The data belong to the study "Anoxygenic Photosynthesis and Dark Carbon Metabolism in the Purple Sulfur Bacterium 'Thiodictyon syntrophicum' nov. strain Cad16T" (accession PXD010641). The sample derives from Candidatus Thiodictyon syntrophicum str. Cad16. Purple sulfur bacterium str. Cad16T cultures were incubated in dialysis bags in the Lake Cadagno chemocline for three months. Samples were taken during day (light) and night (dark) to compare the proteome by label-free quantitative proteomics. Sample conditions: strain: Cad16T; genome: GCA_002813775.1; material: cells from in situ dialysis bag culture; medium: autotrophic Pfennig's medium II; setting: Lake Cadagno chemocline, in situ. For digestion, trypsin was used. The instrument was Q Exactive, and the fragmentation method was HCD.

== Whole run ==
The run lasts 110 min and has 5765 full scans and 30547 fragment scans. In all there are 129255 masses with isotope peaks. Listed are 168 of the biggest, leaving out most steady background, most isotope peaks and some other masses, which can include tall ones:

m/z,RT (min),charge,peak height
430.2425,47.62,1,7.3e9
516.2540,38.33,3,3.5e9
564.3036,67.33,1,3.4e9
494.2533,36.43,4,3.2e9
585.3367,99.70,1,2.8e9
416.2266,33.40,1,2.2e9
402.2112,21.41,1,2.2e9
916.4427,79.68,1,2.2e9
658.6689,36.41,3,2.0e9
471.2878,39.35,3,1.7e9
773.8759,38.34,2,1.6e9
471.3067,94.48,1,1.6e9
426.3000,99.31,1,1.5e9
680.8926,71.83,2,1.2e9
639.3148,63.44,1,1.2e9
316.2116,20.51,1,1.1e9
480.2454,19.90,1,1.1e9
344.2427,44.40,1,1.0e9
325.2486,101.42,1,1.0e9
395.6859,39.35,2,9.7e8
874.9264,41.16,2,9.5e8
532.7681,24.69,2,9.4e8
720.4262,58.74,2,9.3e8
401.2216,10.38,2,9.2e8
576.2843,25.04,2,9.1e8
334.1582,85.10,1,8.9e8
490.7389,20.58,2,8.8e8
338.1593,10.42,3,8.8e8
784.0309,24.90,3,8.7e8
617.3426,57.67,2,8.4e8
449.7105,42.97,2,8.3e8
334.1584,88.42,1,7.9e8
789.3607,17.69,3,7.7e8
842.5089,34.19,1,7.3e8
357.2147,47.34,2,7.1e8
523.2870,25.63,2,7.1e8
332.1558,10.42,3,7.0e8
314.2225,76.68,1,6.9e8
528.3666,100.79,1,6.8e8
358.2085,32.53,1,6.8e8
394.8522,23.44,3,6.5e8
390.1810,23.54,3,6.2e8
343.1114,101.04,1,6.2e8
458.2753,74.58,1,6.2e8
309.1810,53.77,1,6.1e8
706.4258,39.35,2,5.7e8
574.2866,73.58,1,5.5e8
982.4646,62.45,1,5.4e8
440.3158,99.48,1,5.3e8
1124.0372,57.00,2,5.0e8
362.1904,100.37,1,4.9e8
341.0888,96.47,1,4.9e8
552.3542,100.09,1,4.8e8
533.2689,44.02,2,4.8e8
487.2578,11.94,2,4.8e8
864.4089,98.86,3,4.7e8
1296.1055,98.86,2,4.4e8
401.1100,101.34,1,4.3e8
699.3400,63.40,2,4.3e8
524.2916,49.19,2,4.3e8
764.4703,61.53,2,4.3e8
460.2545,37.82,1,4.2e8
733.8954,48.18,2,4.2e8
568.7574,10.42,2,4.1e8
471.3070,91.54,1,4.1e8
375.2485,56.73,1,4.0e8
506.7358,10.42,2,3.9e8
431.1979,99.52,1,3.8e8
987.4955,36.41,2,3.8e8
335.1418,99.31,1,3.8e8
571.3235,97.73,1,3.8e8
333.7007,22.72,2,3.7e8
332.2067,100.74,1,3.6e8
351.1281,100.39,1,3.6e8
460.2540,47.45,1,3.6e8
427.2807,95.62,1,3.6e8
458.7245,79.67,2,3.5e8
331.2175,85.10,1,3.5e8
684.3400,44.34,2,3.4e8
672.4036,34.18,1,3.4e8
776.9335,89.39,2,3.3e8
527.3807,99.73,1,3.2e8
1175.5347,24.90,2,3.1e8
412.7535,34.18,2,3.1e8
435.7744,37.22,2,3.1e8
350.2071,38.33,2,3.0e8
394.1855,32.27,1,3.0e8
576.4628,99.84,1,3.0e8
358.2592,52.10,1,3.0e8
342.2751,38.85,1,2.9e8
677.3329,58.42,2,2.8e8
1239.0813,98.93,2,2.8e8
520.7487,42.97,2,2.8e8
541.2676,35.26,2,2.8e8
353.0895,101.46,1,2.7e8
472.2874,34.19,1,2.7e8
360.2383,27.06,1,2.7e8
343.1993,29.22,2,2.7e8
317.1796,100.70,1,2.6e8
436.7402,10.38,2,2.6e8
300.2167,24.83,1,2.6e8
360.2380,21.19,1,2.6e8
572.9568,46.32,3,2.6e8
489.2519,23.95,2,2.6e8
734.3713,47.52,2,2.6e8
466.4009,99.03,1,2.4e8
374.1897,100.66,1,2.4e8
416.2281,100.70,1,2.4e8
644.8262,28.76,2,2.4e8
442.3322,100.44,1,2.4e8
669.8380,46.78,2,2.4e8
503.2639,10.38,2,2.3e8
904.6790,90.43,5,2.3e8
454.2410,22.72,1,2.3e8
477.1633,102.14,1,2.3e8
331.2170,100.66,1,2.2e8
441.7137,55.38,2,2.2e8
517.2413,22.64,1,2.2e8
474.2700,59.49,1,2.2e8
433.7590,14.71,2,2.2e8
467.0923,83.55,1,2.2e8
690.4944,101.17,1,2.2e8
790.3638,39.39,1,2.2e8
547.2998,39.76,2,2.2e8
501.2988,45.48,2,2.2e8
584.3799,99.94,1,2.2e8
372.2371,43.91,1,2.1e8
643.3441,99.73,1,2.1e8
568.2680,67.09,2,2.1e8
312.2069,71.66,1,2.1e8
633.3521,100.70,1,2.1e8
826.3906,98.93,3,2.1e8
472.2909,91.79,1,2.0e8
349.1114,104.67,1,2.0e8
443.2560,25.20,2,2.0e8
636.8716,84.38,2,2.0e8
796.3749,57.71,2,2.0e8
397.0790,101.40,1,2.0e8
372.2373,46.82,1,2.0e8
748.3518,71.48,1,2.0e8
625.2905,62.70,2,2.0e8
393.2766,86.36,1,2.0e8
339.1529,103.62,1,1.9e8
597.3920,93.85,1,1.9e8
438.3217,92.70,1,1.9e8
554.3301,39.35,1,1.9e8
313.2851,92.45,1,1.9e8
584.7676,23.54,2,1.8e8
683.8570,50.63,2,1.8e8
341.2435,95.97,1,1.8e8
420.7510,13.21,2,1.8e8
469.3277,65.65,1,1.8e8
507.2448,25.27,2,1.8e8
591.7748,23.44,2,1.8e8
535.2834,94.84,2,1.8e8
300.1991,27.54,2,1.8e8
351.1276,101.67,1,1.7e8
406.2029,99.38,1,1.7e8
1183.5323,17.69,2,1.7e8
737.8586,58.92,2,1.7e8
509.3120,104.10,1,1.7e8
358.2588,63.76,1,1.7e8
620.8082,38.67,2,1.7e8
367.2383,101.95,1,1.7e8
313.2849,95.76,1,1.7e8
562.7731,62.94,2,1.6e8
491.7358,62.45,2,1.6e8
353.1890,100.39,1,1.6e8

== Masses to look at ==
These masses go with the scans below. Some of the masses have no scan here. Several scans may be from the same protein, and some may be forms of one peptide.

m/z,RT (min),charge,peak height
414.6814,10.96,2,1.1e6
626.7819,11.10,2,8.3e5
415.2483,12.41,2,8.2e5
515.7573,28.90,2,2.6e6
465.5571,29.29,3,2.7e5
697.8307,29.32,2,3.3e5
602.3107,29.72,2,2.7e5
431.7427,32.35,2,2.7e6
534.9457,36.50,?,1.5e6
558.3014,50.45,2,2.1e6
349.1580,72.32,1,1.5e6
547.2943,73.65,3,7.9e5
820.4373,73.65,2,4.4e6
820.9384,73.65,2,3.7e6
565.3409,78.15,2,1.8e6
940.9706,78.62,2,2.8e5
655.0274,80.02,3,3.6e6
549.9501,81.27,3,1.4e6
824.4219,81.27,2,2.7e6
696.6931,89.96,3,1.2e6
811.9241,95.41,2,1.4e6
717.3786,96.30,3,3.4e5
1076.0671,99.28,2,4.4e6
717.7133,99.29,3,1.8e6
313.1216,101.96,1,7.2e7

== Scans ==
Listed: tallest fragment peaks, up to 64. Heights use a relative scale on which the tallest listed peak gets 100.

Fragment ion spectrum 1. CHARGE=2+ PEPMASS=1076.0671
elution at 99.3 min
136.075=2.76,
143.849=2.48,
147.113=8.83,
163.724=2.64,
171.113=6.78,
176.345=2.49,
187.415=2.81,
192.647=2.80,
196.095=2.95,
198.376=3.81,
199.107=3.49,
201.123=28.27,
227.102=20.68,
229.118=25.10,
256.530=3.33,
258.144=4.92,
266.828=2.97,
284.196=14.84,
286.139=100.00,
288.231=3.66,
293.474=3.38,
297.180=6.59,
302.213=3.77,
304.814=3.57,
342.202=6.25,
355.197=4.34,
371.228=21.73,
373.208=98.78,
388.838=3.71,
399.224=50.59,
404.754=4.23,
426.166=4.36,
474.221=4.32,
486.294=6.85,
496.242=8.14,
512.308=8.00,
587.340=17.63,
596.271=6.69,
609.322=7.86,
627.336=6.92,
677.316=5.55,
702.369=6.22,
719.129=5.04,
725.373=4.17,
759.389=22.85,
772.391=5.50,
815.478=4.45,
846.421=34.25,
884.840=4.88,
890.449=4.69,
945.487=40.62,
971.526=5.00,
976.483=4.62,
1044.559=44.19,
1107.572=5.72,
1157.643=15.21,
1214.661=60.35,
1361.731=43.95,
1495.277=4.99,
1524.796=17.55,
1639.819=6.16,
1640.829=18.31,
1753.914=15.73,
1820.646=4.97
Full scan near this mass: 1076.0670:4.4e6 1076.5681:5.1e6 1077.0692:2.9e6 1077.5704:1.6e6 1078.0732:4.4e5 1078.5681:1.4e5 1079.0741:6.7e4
Candidate: DLGLLDYFGLVVSGDTLPEK
Confidence in the match: near certain
Protein: Phosphoglycolate phosphatase (THSYN_22140, A0A2K8UCT3, Candidatus Thiodictyon)
Fragment annotation: 147.113: y1 | 373.208: y3 | 486.294: y4 | 587.340: y5 | 702.369: y6 | 759.389: y7 | 846.421: y8 | 945.487: y9 | 1044.559: y10 | 1157.643: y11 | 1214.661: y12 | 1361.731: y13 | 1524.796: y14 | 1639.819: y15 | 229.118: b2 | 286.139: b3 | 399.224: b4 | 512.308: b5 | 627.336: b6 | 1107.572: b10 | 355.197: y3-18 | 609.322: b6-18 | 772.391: b7-18 | 976.483: b9-18 | 201.123: a2 | 258.144: a3 | 371.228: a4 | 171.113: int(LG) | 199.107: int(PE-28) | 227.102: int(PE) | 284.196: int(LGL) | 342.202: int(LLD) | 426.166: int(DYF) | 136.075: immonium Y

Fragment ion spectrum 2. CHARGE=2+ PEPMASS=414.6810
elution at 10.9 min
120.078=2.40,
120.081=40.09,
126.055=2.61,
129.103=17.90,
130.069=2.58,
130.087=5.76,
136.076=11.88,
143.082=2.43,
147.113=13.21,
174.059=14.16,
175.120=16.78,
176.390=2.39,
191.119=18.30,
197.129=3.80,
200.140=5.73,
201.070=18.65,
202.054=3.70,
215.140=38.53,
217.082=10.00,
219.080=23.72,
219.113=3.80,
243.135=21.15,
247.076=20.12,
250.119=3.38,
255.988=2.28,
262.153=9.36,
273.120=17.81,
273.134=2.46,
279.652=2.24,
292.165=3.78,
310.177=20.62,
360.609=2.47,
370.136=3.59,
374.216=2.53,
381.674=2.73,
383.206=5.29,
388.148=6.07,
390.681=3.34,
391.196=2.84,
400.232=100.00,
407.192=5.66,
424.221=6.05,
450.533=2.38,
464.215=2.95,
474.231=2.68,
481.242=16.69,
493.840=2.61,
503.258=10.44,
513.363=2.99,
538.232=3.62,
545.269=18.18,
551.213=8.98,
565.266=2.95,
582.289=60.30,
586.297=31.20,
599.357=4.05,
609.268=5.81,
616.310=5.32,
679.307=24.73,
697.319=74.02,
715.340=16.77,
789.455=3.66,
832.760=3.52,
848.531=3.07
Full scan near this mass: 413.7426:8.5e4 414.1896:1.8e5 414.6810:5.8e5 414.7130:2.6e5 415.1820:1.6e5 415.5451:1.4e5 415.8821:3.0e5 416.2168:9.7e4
Candidate: MDTGNYK
Confidence in the match: near certain
Protein: Universal stress protein (THSYN_19965, A0A2K8UBP2, Candidatus Thiodictyon)
Fragment annotation: 147.113: y1 | 310.177: y2 | 424.221: y3 | 481.242: y4 | 582.289: y5 | 697.319: y6 | 247.076: b2 | 129.103: y1-18 | 130.087: y1-17 | 292.165: y2-18 | 407.192: y3-17 | 464.215: y4-17 | 565.266: y5-17 | 679.307: y6-18 | 219.080: a2 | 273.120: int(TGN) | 388.148: int(DTGN) | 136.076: immonium Y

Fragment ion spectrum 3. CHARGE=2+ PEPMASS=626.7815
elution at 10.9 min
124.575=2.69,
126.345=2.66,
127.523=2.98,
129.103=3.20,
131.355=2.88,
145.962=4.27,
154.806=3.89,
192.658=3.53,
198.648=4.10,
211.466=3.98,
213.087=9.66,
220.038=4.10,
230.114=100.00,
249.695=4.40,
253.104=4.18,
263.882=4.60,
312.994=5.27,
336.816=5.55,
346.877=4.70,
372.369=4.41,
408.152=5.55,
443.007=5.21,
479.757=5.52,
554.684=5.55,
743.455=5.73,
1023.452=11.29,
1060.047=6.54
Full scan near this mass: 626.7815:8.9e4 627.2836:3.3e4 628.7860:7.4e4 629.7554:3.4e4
Candidate: no peptide assigned

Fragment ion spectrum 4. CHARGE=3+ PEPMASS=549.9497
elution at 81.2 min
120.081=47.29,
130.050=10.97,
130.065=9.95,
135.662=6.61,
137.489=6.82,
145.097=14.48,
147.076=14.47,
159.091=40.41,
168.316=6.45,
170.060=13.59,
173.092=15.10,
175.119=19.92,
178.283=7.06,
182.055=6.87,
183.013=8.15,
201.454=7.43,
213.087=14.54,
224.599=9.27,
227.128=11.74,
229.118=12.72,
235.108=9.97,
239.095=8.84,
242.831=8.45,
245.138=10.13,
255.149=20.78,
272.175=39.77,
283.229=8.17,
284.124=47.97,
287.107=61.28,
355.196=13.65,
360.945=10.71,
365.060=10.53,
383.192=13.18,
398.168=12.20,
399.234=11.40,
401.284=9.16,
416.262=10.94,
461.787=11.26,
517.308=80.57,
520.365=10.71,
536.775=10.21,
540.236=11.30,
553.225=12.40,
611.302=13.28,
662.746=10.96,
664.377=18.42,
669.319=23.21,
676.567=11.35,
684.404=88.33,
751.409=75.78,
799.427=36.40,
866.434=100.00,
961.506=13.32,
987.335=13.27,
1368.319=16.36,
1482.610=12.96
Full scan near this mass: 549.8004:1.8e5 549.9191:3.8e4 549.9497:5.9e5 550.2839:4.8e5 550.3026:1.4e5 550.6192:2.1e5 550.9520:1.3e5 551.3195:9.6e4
Candidate: TANPDAVIDSFTQLR
Confidence in the match: near certain
Protein: Phosphoglycolate phosphatase (THSYN_22140, A0A2K8UCT3, Candidatus Thiodictyon)
Fragment annotation: 175.119: y1 | 416.262: y3 | 517.308: y4 | 664.377: y5 | 751.409: y6 | 866.434: y7 | 173.092: b2 | 669.319: b7 | 399.234: y3-17 | 961.506: y8-18 | 553.225: b6-17 | 145.097: a2 | 284.124: int(PDA) | 383.192: int(PDAV) | 398.168: int(ANPD) | 611.302: int(PDAVID) | 120.081: immonium F

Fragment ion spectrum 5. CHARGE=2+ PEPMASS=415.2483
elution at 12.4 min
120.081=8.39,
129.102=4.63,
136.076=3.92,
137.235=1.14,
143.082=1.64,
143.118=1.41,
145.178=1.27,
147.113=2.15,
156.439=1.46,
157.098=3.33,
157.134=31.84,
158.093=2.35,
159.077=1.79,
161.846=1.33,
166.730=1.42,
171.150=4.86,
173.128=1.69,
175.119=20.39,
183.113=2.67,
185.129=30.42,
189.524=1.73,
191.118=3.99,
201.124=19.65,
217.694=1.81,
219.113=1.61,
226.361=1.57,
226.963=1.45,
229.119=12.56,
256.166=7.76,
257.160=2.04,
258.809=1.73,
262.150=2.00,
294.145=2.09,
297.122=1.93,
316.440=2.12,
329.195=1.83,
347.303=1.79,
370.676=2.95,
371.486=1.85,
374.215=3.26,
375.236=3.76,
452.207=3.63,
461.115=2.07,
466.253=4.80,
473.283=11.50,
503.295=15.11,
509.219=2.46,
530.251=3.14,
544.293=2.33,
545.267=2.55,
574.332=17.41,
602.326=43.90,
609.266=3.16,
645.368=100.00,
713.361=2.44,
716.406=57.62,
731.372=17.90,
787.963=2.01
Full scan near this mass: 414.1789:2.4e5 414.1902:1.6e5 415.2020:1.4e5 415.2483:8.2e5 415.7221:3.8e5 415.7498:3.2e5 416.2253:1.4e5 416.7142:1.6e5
Candidate: IAAAQTVR
Confidence in the match: near certain
Protein: 7,8-dihydroneopterin aldolase (THSYN_12485, A0A2K8U8G5, Candidatus Thiodictyon)
Fragment annotation: 175.119: y1 | 375.236: y3 | 503.295: y4 | 574.332: y5 | 645.368: y6 | 716.406: y7 | 185.129: b2 | 256.166: b3 | 158.093: y1-17 | 257.160: y2-17 | 157.134: a2 | 143.082: int(AA) | 173.128: int(TV-28) | 183.113: int(TV-18) | 201.124: int(TV)

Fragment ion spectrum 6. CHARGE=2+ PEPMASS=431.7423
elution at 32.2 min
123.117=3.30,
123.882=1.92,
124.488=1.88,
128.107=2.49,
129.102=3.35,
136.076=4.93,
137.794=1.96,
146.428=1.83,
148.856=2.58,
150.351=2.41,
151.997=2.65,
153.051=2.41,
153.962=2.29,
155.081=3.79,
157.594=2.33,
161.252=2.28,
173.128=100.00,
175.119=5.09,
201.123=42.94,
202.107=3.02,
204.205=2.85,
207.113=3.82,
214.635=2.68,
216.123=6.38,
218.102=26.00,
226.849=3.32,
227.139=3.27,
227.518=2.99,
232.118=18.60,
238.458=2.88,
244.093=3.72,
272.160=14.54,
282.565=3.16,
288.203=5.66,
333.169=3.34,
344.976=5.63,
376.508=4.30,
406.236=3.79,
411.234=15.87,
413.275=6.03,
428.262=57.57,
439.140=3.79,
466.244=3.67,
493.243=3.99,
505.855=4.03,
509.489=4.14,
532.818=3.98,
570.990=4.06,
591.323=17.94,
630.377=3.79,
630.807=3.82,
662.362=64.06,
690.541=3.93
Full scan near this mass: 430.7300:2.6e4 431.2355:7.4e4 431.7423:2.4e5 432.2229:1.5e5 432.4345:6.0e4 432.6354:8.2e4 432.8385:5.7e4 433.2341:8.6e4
Candidate: SLAYPGVR
Confidence in the match: very likely
Protein: Phosphoglycolate phosphatase (THSYN_22140, A0A2K8UCT3, Candidatus Thiodictyon)
Fragment annotation: 175.119: y1 | 428.262: y4 | 214.635: y4^2 | 591.323: y5 | 662.362: y6 | 201.123: b2 | 272.160: b3 | 411.234: y4-17 | 173.128: a2 | 155.081: int(PG) | 136.076: immonium Y

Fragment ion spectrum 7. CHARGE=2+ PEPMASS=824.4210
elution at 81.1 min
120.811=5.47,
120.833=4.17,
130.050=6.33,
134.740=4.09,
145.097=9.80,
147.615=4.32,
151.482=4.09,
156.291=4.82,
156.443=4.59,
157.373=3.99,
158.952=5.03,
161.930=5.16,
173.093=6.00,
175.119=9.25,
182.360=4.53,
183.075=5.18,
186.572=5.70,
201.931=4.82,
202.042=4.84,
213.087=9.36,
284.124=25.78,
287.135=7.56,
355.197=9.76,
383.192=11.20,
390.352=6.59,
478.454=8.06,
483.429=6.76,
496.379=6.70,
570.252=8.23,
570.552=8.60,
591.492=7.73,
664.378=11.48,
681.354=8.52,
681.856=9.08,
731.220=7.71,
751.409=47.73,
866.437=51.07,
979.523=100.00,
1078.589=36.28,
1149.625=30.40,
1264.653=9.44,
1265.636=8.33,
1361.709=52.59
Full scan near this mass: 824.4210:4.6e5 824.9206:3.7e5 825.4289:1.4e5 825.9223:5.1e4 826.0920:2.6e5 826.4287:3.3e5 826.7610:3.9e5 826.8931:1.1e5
The same neutral mass as scan 4, in a different charge state and at about the same time. The peaks in common include scan 4's b2, y1, y5, y6 and y7.
Candidate: TANPDAVIDSFTQLR
Confidence in the match: near certain
Protein: Phosphoglycolate phosphatase (THSYN_22140, A0A2K8UCT3, Candidatus Thiodictyon)
Fragment annotation: 175.119: y1 | 664.378: y5 | 751.409: y6 | 866.437: y7 | 979.523: y8 | 1078.589: y9 | 1149.625: y10 | 1264.653: y11 | 1361.709: y12 | 681.354: y12^2 | 173.093: b2 | 287.135: b3 | 570.252: b6 | 145.097: a2 | 213.087: int(PD) | 284.124: int(PDA) | 383.192: int(PDAV) | 681.856: y12^2 13C

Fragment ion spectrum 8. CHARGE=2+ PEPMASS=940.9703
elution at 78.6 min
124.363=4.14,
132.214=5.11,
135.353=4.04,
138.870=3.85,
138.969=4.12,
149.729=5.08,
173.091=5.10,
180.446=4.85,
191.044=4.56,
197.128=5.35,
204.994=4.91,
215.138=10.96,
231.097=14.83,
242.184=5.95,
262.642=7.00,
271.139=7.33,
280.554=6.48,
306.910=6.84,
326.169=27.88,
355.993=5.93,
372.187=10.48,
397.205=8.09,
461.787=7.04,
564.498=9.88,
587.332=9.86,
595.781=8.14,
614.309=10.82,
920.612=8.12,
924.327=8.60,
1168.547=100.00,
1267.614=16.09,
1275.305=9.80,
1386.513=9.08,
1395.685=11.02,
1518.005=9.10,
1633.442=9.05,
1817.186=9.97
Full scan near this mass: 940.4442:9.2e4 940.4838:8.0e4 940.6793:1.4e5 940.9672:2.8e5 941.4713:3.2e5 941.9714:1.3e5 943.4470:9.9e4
Candidate: ELTAAQVPYEVAEADFK
Confidence in the match: toss-up
Protein: Soluble pyridine nucleotide transhydrogenase (THSYN_02675, A0A2K8U363, Candidatus Thiodictyon), if the peptide is right
Fragment annotation: 1168.547: y10 | 1267.614: y11 | 1395.685: y12 | 614.309: b6 | 326.169: b3-18 | 397.205: b4-18 | 215.138: a2 | 173.091: int(TA) | 197.128: int(VP) | 271.139: int(AAQ) | 372.187: int(TAAQ)

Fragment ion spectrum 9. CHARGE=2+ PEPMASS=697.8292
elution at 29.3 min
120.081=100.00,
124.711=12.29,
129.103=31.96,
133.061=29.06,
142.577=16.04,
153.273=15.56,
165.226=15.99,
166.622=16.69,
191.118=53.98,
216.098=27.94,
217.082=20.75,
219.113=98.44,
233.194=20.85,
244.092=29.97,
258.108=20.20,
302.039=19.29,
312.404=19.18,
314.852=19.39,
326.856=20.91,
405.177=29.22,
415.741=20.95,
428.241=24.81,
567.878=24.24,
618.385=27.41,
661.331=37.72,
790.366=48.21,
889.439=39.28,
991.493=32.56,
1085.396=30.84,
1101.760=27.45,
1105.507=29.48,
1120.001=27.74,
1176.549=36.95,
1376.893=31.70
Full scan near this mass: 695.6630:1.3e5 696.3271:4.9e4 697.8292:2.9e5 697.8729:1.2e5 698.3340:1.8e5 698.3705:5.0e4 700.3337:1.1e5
Candidate: FAADTVETEQQR
Confidence in the match: near certain
Protein: Transposase (THSYN_02240, A0A2K8U2T4, Candidatus Thiodictyon)
Fragment annotation: 661.331: y5 | 790.366: y6 | 889.439: y7 | 1105.507: y9 | 1176.549: y10 | 219.113: b2 | 405.177: b4 | 191.118: a2 | 217.082: int(DT) | 258.108: int(EQ) | 120.081: immonium F

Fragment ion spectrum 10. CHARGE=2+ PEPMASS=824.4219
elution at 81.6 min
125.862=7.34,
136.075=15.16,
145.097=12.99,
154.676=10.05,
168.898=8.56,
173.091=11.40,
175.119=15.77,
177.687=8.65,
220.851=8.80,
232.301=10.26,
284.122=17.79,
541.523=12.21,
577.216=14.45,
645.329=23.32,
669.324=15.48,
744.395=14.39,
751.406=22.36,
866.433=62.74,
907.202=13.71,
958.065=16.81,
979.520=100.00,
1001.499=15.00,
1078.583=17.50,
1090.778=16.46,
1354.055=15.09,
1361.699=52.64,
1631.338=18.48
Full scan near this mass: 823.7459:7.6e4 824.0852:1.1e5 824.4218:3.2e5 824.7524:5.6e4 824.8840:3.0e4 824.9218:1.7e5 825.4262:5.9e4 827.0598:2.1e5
Same precursor as scan 7. The peaks in common include scan 7's b2, y1, y6, y7, y8, y9 and y12.
Candidate: TANPDAVIDSFTQLR
Confidence in the match: near certain
Protein: Phosphoglycolate phosphatase (THSYN_22140, A0A2K8UCT3, Candidatus Thiodictyon)
Fragment annotation: 175.119: y1 | 751.406: y6 | 866.433: y7 | 979.520: y8 | 1078.583: y9 | 1361.699: y12 | 173.091: b2 | 669.324: b7 | 145.097: a2 | 284.122: int(PDA)

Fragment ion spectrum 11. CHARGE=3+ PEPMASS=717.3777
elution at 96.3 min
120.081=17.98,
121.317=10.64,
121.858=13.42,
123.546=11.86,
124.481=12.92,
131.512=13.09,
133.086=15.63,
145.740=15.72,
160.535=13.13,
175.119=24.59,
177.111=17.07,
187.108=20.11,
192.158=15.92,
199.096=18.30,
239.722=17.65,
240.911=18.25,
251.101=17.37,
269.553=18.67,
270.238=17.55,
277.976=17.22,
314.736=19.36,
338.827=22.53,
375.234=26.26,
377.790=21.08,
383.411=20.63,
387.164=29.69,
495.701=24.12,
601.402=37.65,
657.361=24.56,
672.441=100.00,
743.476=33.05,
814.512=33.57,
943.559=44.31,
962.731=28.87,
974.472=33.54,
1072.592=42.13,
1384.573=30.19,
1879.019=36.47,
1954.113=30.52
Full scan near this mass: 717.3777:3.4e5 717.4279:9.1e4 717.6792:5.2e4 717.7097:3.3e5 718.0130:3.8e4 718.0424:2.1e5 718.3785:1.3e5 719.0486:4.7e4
Candidate: QFQLIETM(ox)AEEAAALLLSR
Confidence in the match: very likely
Protein: 7,8-dihydroneopterin aldolase (THSYN_12485, A0A2K8U8G5, Candidatus Thiodictyon)
Fragment annotation: 175.119: y1 | 375.234: y3 | 601.402: y5 | 672.441: y6 | 743.476: y7 | 814.512: y8 | 943.559: y9 | 1072.592: y10 | 387.164: b3-17 | 120.081: immonium F

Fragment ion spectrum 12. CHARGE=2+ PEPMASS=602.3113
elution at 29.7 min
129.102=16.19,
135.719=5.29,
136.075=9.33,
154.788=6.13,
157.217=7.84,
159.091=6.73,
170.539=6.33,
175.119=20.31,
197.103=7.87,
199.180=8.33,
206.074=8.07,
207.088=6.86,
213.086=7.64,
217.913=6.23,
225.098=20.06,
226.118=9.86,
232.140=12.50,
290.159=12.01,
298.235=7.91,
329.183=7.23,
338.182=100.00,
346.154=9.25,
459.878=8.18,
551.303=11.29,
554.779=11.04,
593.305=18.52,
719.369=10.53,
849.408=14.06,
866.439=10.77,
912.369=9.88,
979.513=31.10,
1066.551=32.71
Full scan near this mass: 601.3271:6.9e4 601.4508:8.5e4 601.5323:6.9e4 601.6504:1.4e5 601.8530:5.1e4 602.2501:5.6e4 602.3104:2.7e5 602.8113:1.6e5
Candidate: HSIQTLADYR
Confidence in the match: near certain
Protein: Soluble pyridine nucleotide transhydrogenase (THSYN_02675, A0A2K8U363, Candidatus Thiodictyon)
Fragment annotation: 175.119: y1 | 979.513: y8 | 1066.551: y9 | 225.098: b2 | 338.182: b3 | 866.439: b8 | 207.088: b2-18 | 849.408: b8-17 | 197.103: a2 | 593.305: prec-18^2 | 329.183: int(SIQ) | 136.075: immonium Y

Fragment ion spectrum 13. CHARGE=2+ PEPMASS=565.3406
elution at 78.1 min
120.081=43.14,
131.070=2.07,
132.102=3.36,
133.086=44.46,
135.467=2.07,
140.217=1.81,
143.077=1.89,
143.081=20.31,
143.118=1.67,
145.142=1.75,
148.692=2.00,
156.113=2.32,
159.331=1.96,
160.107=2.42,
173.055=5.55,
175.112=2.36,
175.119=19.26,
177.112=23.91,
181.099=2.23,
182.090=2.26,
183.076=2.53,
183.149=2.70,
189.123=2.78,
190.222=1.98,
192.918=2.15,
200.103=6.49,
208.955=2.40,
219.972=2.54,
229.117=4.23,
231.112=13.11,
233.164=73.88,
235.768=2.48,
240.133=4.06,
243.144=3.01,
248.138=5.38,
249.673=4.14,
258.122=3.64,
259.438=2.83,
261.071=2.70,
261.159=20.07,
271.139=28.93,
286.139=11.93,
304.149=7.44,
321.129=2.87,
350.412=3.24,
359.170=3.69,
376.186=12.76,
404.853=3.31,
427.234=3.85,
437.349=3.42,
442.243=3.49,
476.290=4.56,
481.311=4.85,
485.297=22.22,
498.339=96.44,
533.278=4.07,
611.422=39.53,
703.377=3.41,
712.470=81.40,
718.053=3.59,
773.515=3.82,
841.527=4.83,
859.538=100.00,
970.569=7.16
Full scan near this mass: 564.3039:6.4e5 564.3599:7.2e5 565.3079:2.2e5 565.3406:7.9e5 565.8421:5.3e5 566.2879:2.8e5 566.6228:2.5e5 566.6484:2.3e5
Candidate: AAQFTLPLLR
Confidence in the match: near certain
Protein: Phosphoglycolate phosphatase (THSYN_22140, A0A2K8UCT3, Candidatus Thiodictyon)
Fragment annotation: 175.119: y1 | 498.339: y4 | 611.422: y5 | 712.470: y6 | 859.538: y7 | 143.081: b2 | 271.139: b3 | 481.311: y4-17 | 841.527: y7-18 | 970.569: y8-17 | 485.297: y8-18^2 | 243.144: a3 | 200.103: int(AQ) | 120.081: immonium F

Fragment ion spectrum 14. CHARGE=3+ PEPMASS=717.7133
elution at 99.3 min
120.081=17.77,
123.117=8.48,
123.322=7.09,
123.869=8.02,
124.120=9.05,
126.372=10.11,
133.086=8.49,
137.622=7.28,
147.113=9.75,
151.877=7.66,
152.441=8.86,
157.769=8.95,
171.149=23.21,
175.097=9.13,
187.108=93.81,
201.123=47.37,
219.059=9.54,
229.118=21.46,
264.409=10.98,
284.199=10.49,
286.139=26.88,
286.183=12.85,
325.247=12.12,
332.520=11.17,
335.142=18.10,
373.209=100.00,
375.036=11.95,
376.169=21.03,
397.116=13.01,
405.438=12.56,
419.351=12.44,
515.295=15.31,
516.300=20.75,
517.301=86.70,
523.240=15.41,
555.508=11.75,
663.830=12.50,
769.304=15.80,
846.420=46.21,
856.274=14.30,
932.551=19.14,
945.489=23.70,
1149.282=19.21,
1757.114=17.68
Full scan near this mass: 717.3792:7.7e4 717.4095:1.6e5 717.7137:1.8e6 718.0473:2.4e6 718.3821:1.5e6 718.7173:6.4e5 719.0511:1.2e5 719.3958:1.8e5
The same neutral mass as scan 1, in a different charge state and at about the same time. The peaks in common include that scan's b2, b3, y1, y3, y8 and y9.
Candidate: DLGLLDYFGLVVSGDTLPEK
Confidence in the match: very likely
Protein: Phosphoglycolate phosphatase (THSYN_22140, A0A2K8UCT3, Candidatus Thiodictyon)
Fragment annotation: 147.113: y1 | 373.209: y3 | 187.108: y3^2 | 846.420: y8 | 945.489: y9 | 229.118: b2 | 286.139: b3 | 201.123: a2 | 284.199: int(LGL) | 120.081: immonium F

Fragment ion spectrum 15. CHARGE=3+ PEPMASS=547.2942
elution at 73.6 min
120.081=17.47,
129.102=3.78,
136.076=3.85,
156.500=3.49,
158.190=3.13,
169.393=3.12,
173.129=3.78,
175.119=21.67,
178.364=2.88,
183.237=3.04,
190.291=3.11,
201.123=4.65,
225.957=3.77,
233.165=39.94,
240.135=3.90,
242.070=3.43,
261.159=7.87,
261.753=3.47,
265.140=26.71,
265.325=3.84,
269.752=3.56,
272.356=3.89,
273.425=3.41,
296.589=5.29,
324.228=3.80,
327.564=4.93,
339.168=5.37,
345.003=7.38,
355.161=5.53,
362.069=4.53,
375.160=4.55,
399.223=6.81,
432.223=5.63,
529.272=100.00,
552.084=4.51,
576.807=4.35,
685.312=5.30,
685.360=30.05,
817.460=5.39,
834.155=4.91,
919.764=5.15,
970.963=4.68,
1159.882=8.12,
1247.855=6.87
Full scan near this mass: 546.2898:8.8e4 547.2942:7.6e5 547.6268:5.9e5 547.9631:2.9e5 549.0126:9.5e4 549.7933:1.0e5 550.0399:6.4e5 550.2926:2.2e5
Candidate: QLDLVGESLGVPAADR
Confidence in the match: very likely
Protein: Universal stress protein (THSYN_19965, A0A2K8UBP2, Candidatus Thiodictyon)
Fragment annotation: 175.119: y1 | 432.223: y4 | 529.272: y5 | 265.140: y5^2 | 685.360: y7 | 576.807: y12-18^2 | 339.168: b3-18 | 173.129: int(SL-28) | 201.123: int(SL) | 240.135: int(PAA) | 355.161: int(PAAD) | 399.223: int(LVGE)

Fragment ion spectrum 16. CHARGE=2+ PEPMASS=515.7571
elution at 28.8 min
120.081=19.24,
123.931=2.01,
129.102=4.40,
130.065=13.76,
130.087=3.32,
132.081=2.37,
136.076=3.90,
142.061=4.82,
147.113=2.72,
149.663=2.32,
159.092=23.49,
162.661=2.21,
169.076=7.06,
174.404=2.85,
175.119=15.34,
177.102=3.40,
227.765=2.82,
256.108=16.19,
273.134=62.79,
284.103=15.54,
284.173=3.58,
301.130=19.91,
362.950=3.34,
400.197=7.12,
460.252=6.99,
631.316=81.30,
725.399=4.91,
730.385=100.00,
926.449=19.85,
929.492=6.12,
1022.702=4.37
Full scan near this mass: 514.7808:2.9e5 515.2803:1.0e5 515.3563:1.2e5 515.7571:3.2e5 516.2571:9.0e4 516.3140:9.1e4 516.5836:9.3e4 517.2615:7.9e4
Candidate: NWVGNGVER
Confidence in the match: near certain
Protein: Phosphoglycolate phosphatase (THSYN_22140, A0A2K8UCT3, Candidatus Thiodictyon)
Fragment annotation: 175.119: y1 | 460.252: y4 | 631.316: y6 | 730.385: y7 | 301.130: b2 | 400.197: b3 | 284.103: b2-17 | 273.134: a2 | 159.092: immonium W

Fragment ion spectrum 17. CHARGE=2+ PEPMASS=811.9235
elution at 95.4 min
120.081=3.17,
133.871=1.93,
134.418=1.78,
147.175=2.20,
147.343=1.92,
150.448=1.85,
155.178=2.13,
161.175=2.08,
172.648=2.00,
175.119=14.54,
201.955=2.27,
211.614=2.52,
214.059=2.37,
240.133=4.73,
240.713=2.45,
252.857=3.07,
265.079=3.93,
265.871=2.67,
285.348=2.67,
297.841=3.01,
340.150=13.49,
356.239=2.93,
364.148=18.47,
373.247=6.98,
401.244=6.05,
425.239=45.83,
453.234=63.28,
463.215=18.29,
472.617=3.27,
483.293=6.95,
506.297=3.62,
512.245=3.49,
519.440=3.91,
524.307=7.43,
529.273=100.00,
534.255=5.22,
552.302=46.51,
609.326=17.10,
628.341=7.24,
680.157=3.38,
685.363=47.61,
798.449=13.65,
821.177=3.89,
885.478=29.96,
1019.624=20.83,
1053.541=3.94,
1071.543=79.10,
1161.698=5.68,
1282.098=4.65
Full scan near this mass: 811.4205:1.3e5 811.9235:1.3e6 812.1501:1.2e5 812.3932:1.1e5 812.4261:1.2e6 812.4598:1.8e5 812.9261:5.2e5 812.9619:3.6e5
Compared with scan 15, the neutral mass is about 17.03 Da lighter. Recurring here: scan 15's y1, y5 and y7.
Candidate: (pyro)-QLDLVGESLGVPAADR
Confidence in the match: near certain
Protein: Universal stress protein (THSYN_19965, A0A2K8UBP2, Candidatus Thiodictyon)
Fragment annotation: 175.119: y1 | 529.273: y5 | 628.341: y6 | 685.363: y7 | 798.449: y8 | 885.478: y9 | 1071.543: y11 | 340.150: b3 | 453.234: b4 | 552.302: b5 | 609.326: b6 | 512.245: y5-17 | 1053.541: y11-18 | 425.239: a4 | 524.307: a5 | 240.133: int(PAA)

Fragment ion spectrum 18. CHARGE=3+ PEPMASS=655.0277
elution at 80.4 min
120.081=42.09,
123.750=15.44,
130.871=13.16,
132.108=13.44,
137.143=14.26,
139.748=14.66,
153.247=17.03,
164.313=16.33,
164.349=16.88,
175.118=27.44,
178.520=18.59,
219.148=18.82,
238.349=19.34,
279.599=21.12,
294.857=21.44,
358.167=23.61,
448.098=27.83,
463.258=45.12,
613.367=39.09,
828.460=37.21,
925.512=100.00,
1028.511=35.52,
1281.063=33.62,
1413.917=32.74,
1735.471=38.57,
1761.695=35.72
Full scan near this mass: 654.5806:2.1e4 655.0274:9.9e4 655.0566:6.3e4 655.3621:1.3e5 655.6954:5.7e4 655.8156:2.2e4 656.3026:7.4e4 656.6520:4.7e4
Candidate: HLLLAVDFEPSGAPVIER
Confidence in the match: toss-up
Protein: Universal stress protein (THSYN_19965, A0A2K8UBP2, Candidatus Thiodictyon), if the peptide is right
Fragment annotation: 175.118: y1 | 613.367: y5 | 828.460: y8 | 925.512: y9 | 463.258: y9^2 | 120.081: immonium F

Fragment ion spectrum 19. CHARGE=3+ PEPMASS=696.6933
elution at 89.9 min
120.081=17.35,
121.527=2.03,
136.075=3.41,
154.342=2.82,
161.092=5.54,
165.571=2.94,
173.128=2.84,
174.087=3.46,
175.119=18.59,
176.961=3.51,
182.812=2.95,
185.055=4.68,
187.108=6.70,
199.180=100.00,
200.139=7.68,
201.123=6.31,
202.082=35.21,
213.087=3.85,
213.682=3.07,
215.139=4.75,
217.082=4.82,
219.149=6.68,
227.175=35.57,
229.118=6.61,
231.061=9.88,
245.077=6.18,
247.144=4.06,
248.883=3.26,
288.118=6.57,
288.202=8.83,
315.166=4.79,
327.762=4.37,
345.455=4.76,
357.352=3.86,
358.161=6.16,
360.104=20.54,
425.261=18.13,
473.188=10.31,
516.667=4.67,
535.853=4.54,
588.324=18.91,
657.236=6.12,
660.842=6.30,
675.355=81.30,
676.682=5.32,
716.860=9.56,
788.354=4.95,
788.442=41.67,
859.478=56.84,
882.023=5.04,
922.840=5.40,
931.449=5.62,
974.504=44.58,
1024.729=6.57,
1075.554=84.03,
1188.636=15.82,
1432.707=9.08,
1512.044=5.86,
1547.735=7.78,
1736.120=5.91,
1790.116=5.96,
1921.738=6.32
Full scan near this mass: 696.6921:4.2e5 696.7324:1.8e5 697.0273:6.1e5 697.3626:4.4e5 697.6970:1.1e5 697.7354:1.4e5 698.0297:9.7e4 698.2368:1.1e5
Candidate: LLSNLDDEITDALSYHLR
Confidence in the match: near certain
Protein: Soluble pyridine nucleotide transhydrogenase (THSYN_02675, A0A2K8U363, Candidatus Thiodictyon)
Fragment annotation: 175.119: y1 | 288.202: y2 | 425.261: y3 | 588.324: y4 | 675.355: y5 | 788.442: y6 | 859.478: y7 | 974.504: y8 | 1075.554: y9 | 1188.636: y10 | 1432.707: y12 | 716.860: y12^2 | 1547.735: y13 | 931.449: y16^2 | 227.175: b2 | 199.180: a2 | 173.128: int(LS-28) | 174.087: int(SN-28) | 201.123: int(LS) | 202.082: int(SN) | 215.139: int(IT) | 217.082: int(TD) | 229.118: int(LD) | 231.061: int(DD) | 245.077: int(DE) | 288.118: int(TDA) | 315.166: int(LSN) | 358.161: int(DEI) | 360.104: int(DDE) | 473.188: int(LDDE) | 136.075: immonium Y

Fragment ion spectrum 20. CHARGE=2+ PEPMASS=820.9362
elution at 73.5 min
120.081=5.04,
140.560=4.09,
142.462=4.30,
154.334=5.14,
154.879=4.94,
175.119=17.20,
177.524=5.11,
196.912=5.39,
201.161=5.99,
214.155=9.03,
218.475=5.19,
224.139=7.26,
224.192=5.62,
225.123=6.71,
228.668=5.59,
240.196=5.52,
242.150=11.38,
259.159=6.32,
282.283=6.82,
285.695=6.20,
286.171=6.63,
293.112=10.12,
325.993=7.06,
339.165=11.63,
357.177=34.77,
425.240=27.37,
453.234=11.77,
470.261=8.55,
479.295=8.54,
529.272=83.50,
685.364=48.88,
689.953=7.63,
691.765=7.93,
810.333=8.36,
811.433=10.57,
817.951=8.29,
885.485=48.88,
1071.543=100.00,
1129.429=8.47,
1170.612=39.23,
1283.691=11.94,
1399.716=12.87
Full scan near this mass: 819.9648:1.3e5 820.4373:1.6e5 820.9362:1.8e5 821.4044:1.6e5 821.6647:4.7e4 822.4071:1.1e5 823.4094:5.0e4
Candidate: QLDLVGESLGVPAADR via the M+1 peak
Confidence in the match: near certain
Protein: Universal stress protein (THSYN_19965, A0A2K8UBP2, Candidatus Thiodictyon)
Fragment annotation: 175.119: y1 | 529.272: y5 | 685.364: y7 | 885.485: y9 | 1071.543: y11 | 1170.612: y12 | 1283.691: y13 | 242.150: b2 | 357.177: b3 | 470.261: b4 | 224.139: b2-18 | 225.123: b2-17 | 339.165: b3-18 | 453.234: b4-17 | 214.155: a2 | 811.433: prec-18^2

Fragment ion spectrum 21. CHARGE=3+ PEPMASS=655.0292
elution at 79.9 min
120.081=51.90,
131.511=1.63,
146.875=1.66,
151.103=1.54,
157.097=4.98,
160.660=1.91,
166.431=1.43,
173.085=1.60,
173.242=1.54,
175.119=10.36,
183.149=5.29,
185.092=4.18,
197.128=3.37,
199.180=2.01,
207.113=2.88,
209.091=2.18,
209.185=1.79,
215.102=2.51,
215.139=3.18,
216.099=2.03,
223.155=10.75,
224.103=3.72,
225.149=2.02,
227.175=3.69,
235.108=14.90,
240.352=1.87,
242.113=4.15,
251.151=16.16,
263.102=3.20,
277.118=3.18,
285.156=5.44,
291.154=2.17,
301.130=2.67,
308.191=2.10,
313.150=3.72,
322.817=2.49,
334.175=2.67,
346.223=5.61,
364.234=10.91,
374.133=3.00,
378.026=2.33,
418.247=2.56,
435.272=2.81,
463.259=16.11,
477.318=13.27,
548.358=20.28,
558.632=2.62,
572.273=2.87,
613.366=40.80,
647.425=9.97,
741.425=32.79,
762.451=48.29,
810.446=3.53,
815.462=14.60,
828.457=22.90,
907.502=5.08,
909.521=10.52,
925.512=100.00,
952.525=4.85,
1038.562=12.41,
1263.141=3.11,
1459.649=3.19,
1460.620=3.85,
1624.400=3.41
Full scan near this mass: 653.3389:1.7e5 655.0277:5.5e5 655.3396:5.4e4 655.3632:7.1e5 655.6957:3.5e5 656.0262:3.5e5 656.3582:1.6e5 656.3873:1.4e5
Candidate: HLLLAVDFEPSGAPVIER
Confidence in the match: near certain
Protein: Universal stress protein (THSYN_19965, A0A2K8UBP2, Candidatus Thiodictyon)
Fragment annotation: 175.119: y1 | 613.366: y5 | 741.425: y7 | 828.457: y8 | 925.512: y9 | 463.259: y9^2 | 251.151: b2 | 364.234: b3 | 477.318: b4 | 548.358: b5 | 647.425: b6 | 762.451: b7 | 909.521: b8 | 1038.562: b9 | 810.446: y8-18 | 907.502: y9-18 | 346.223: b3-18 | 223.155: a2 | 157.097: int(PS-28) | 185.092: int(PS) | 197.128: int(PV) | 199.180: int(LL-28) | 215.102: int(VD) | 216.099: int(SGA) | 224.103: int(PSG-18) | 227.175: int(LL) | 235.108: int(DF-28) | 242.113: int(PSG) | 263.102: int(DF) | 277.118: int(FE) | 313.150: int(PSGA) | 120.081: immonium F

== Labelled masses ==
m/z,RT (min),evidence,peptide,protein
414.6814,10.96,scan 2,MDTGNYK,Universal stress protein (A0A2K8UBP2)
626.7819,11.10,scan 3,not assigned,-
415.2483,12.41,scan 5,IAAAQTVR,"7,8-dihydroneopterin aldolase (A0A2K8U8G5)"
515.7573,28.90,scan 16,NWVGNGVER,Phosphoglycolate phosphatase (A0A2K8UCT3)
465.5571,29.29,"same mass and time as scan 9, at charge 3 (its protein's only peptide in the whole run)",FAADTVETEQQR,Transposase (A0A2K8U2T4) (rests on one peptide)
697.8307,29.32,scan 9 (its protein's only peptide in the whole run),FAADTVETEQQR,Transposase (A0A2K8U2T4) (rests on one peptide)
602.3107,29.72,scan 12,HSIQTLADYR,Soluble pyridine nucleotide transhydrogenase (A0A2K8U363)
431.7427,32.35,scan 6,SLAYPGVR,Phosphoglycolate phosphatase (A0A2K8UCT3)
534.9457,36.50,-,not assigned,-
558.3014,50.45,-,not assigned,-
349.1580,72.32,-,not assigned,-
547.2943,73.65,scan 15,QLDLVGESLGVPAADR,Universal stress protein (A0A2K8UBP2)
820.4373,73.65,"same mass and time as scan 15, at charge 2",QLDLVGESLGVPAADR,Universal stress protein (A0A2K8UBP2)
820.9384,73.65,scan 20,QLDLVGESLGVPAADR via the M+1 peak,Universal stress protein (A0A2K8UBP2)
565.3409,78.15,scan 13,AAQFTLPLLR,Phosphoglycolate phosphatase (A0A2K8UCT3)
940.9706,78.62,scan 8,ELTAAQVPYEVAEADFK (uncertain),"Soluble pyridine nucleotide transhydrogenase (A0A2K8U363), if the peptide is right"
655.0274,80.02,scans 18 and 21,HLLLAVDFEPSGAPVIER,Universal stress protein (A0A2K8UBP2)
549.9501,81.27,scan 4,TANPDAVIDSFTQLR,Phosphoglycolate phosphatase (A0A2K8UCT3)
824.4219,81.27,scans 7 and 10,TANPDAVIDSFTQLR,Phosphoglycolate phosphatase (A0A2K8UCT3)
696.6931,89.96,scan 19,LLSNLDDEITDALSYHLR,Soluble pyridine nucleotide transhydrogenase (A0A2K8U363)
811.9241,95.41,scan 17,(pyro)-QLDLVGESLGVPAADR,Universal stress protein (A0A2K8UBP2)
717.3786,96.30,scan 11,QFQLIETM(ox)AEEAAALLLSR,"7,8-dihydroneopterin aldolase (A0A2K8U8G5)"
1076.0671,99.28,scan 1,DLGLLDYFGLVVSGDTLPEK,Phosphoglycolate phosphatase (A0A2K8UCT3)
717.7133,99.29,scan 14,DLGLLDYFGLVVSGDTLPEK,Phosphoglycolate phosphatase (A0A2K8UCT3)
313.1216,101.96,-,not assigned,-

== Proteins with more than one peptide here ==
- Scans 1, 4, 6, 7, 10, 13, 14 and 16: 5 peptides of Phosphoglycolate phosphatase (THSYN_22140, A0A2K8UCT3, Candidatus Thiodictyon). These scans cover residues 45-53, 91-98, 118-147 and 203-217 of its 225 residues.
- Scans 2, 15, 17, 20 and 21: 3 peptides of Universal stress protein (THSYN_19965, A0A2K8UBP2, Candidatus Thiodictyon). These scans cover residues 1-25 and 80-95 of its 158 residues. Scan 18 may belong here too.
- Scans 5 and 11: 2 peptides of 7,8-dihydroneopterin aldolase (THSYN_12485, A0A2K8U8G5, Candidatus Thiodictyon). These scans cover residues 69-95 of its 119 residues.
- Scans 12 and 19: 2 peptides of Soluble pyridine nucleotide transhydrogenase (THSYN_02675, A0A2K8U363, Candidatus Thiodictyon). These scans cover residues 57-66 and 210-227 of its 465 residues. Scan 8 may belong here too.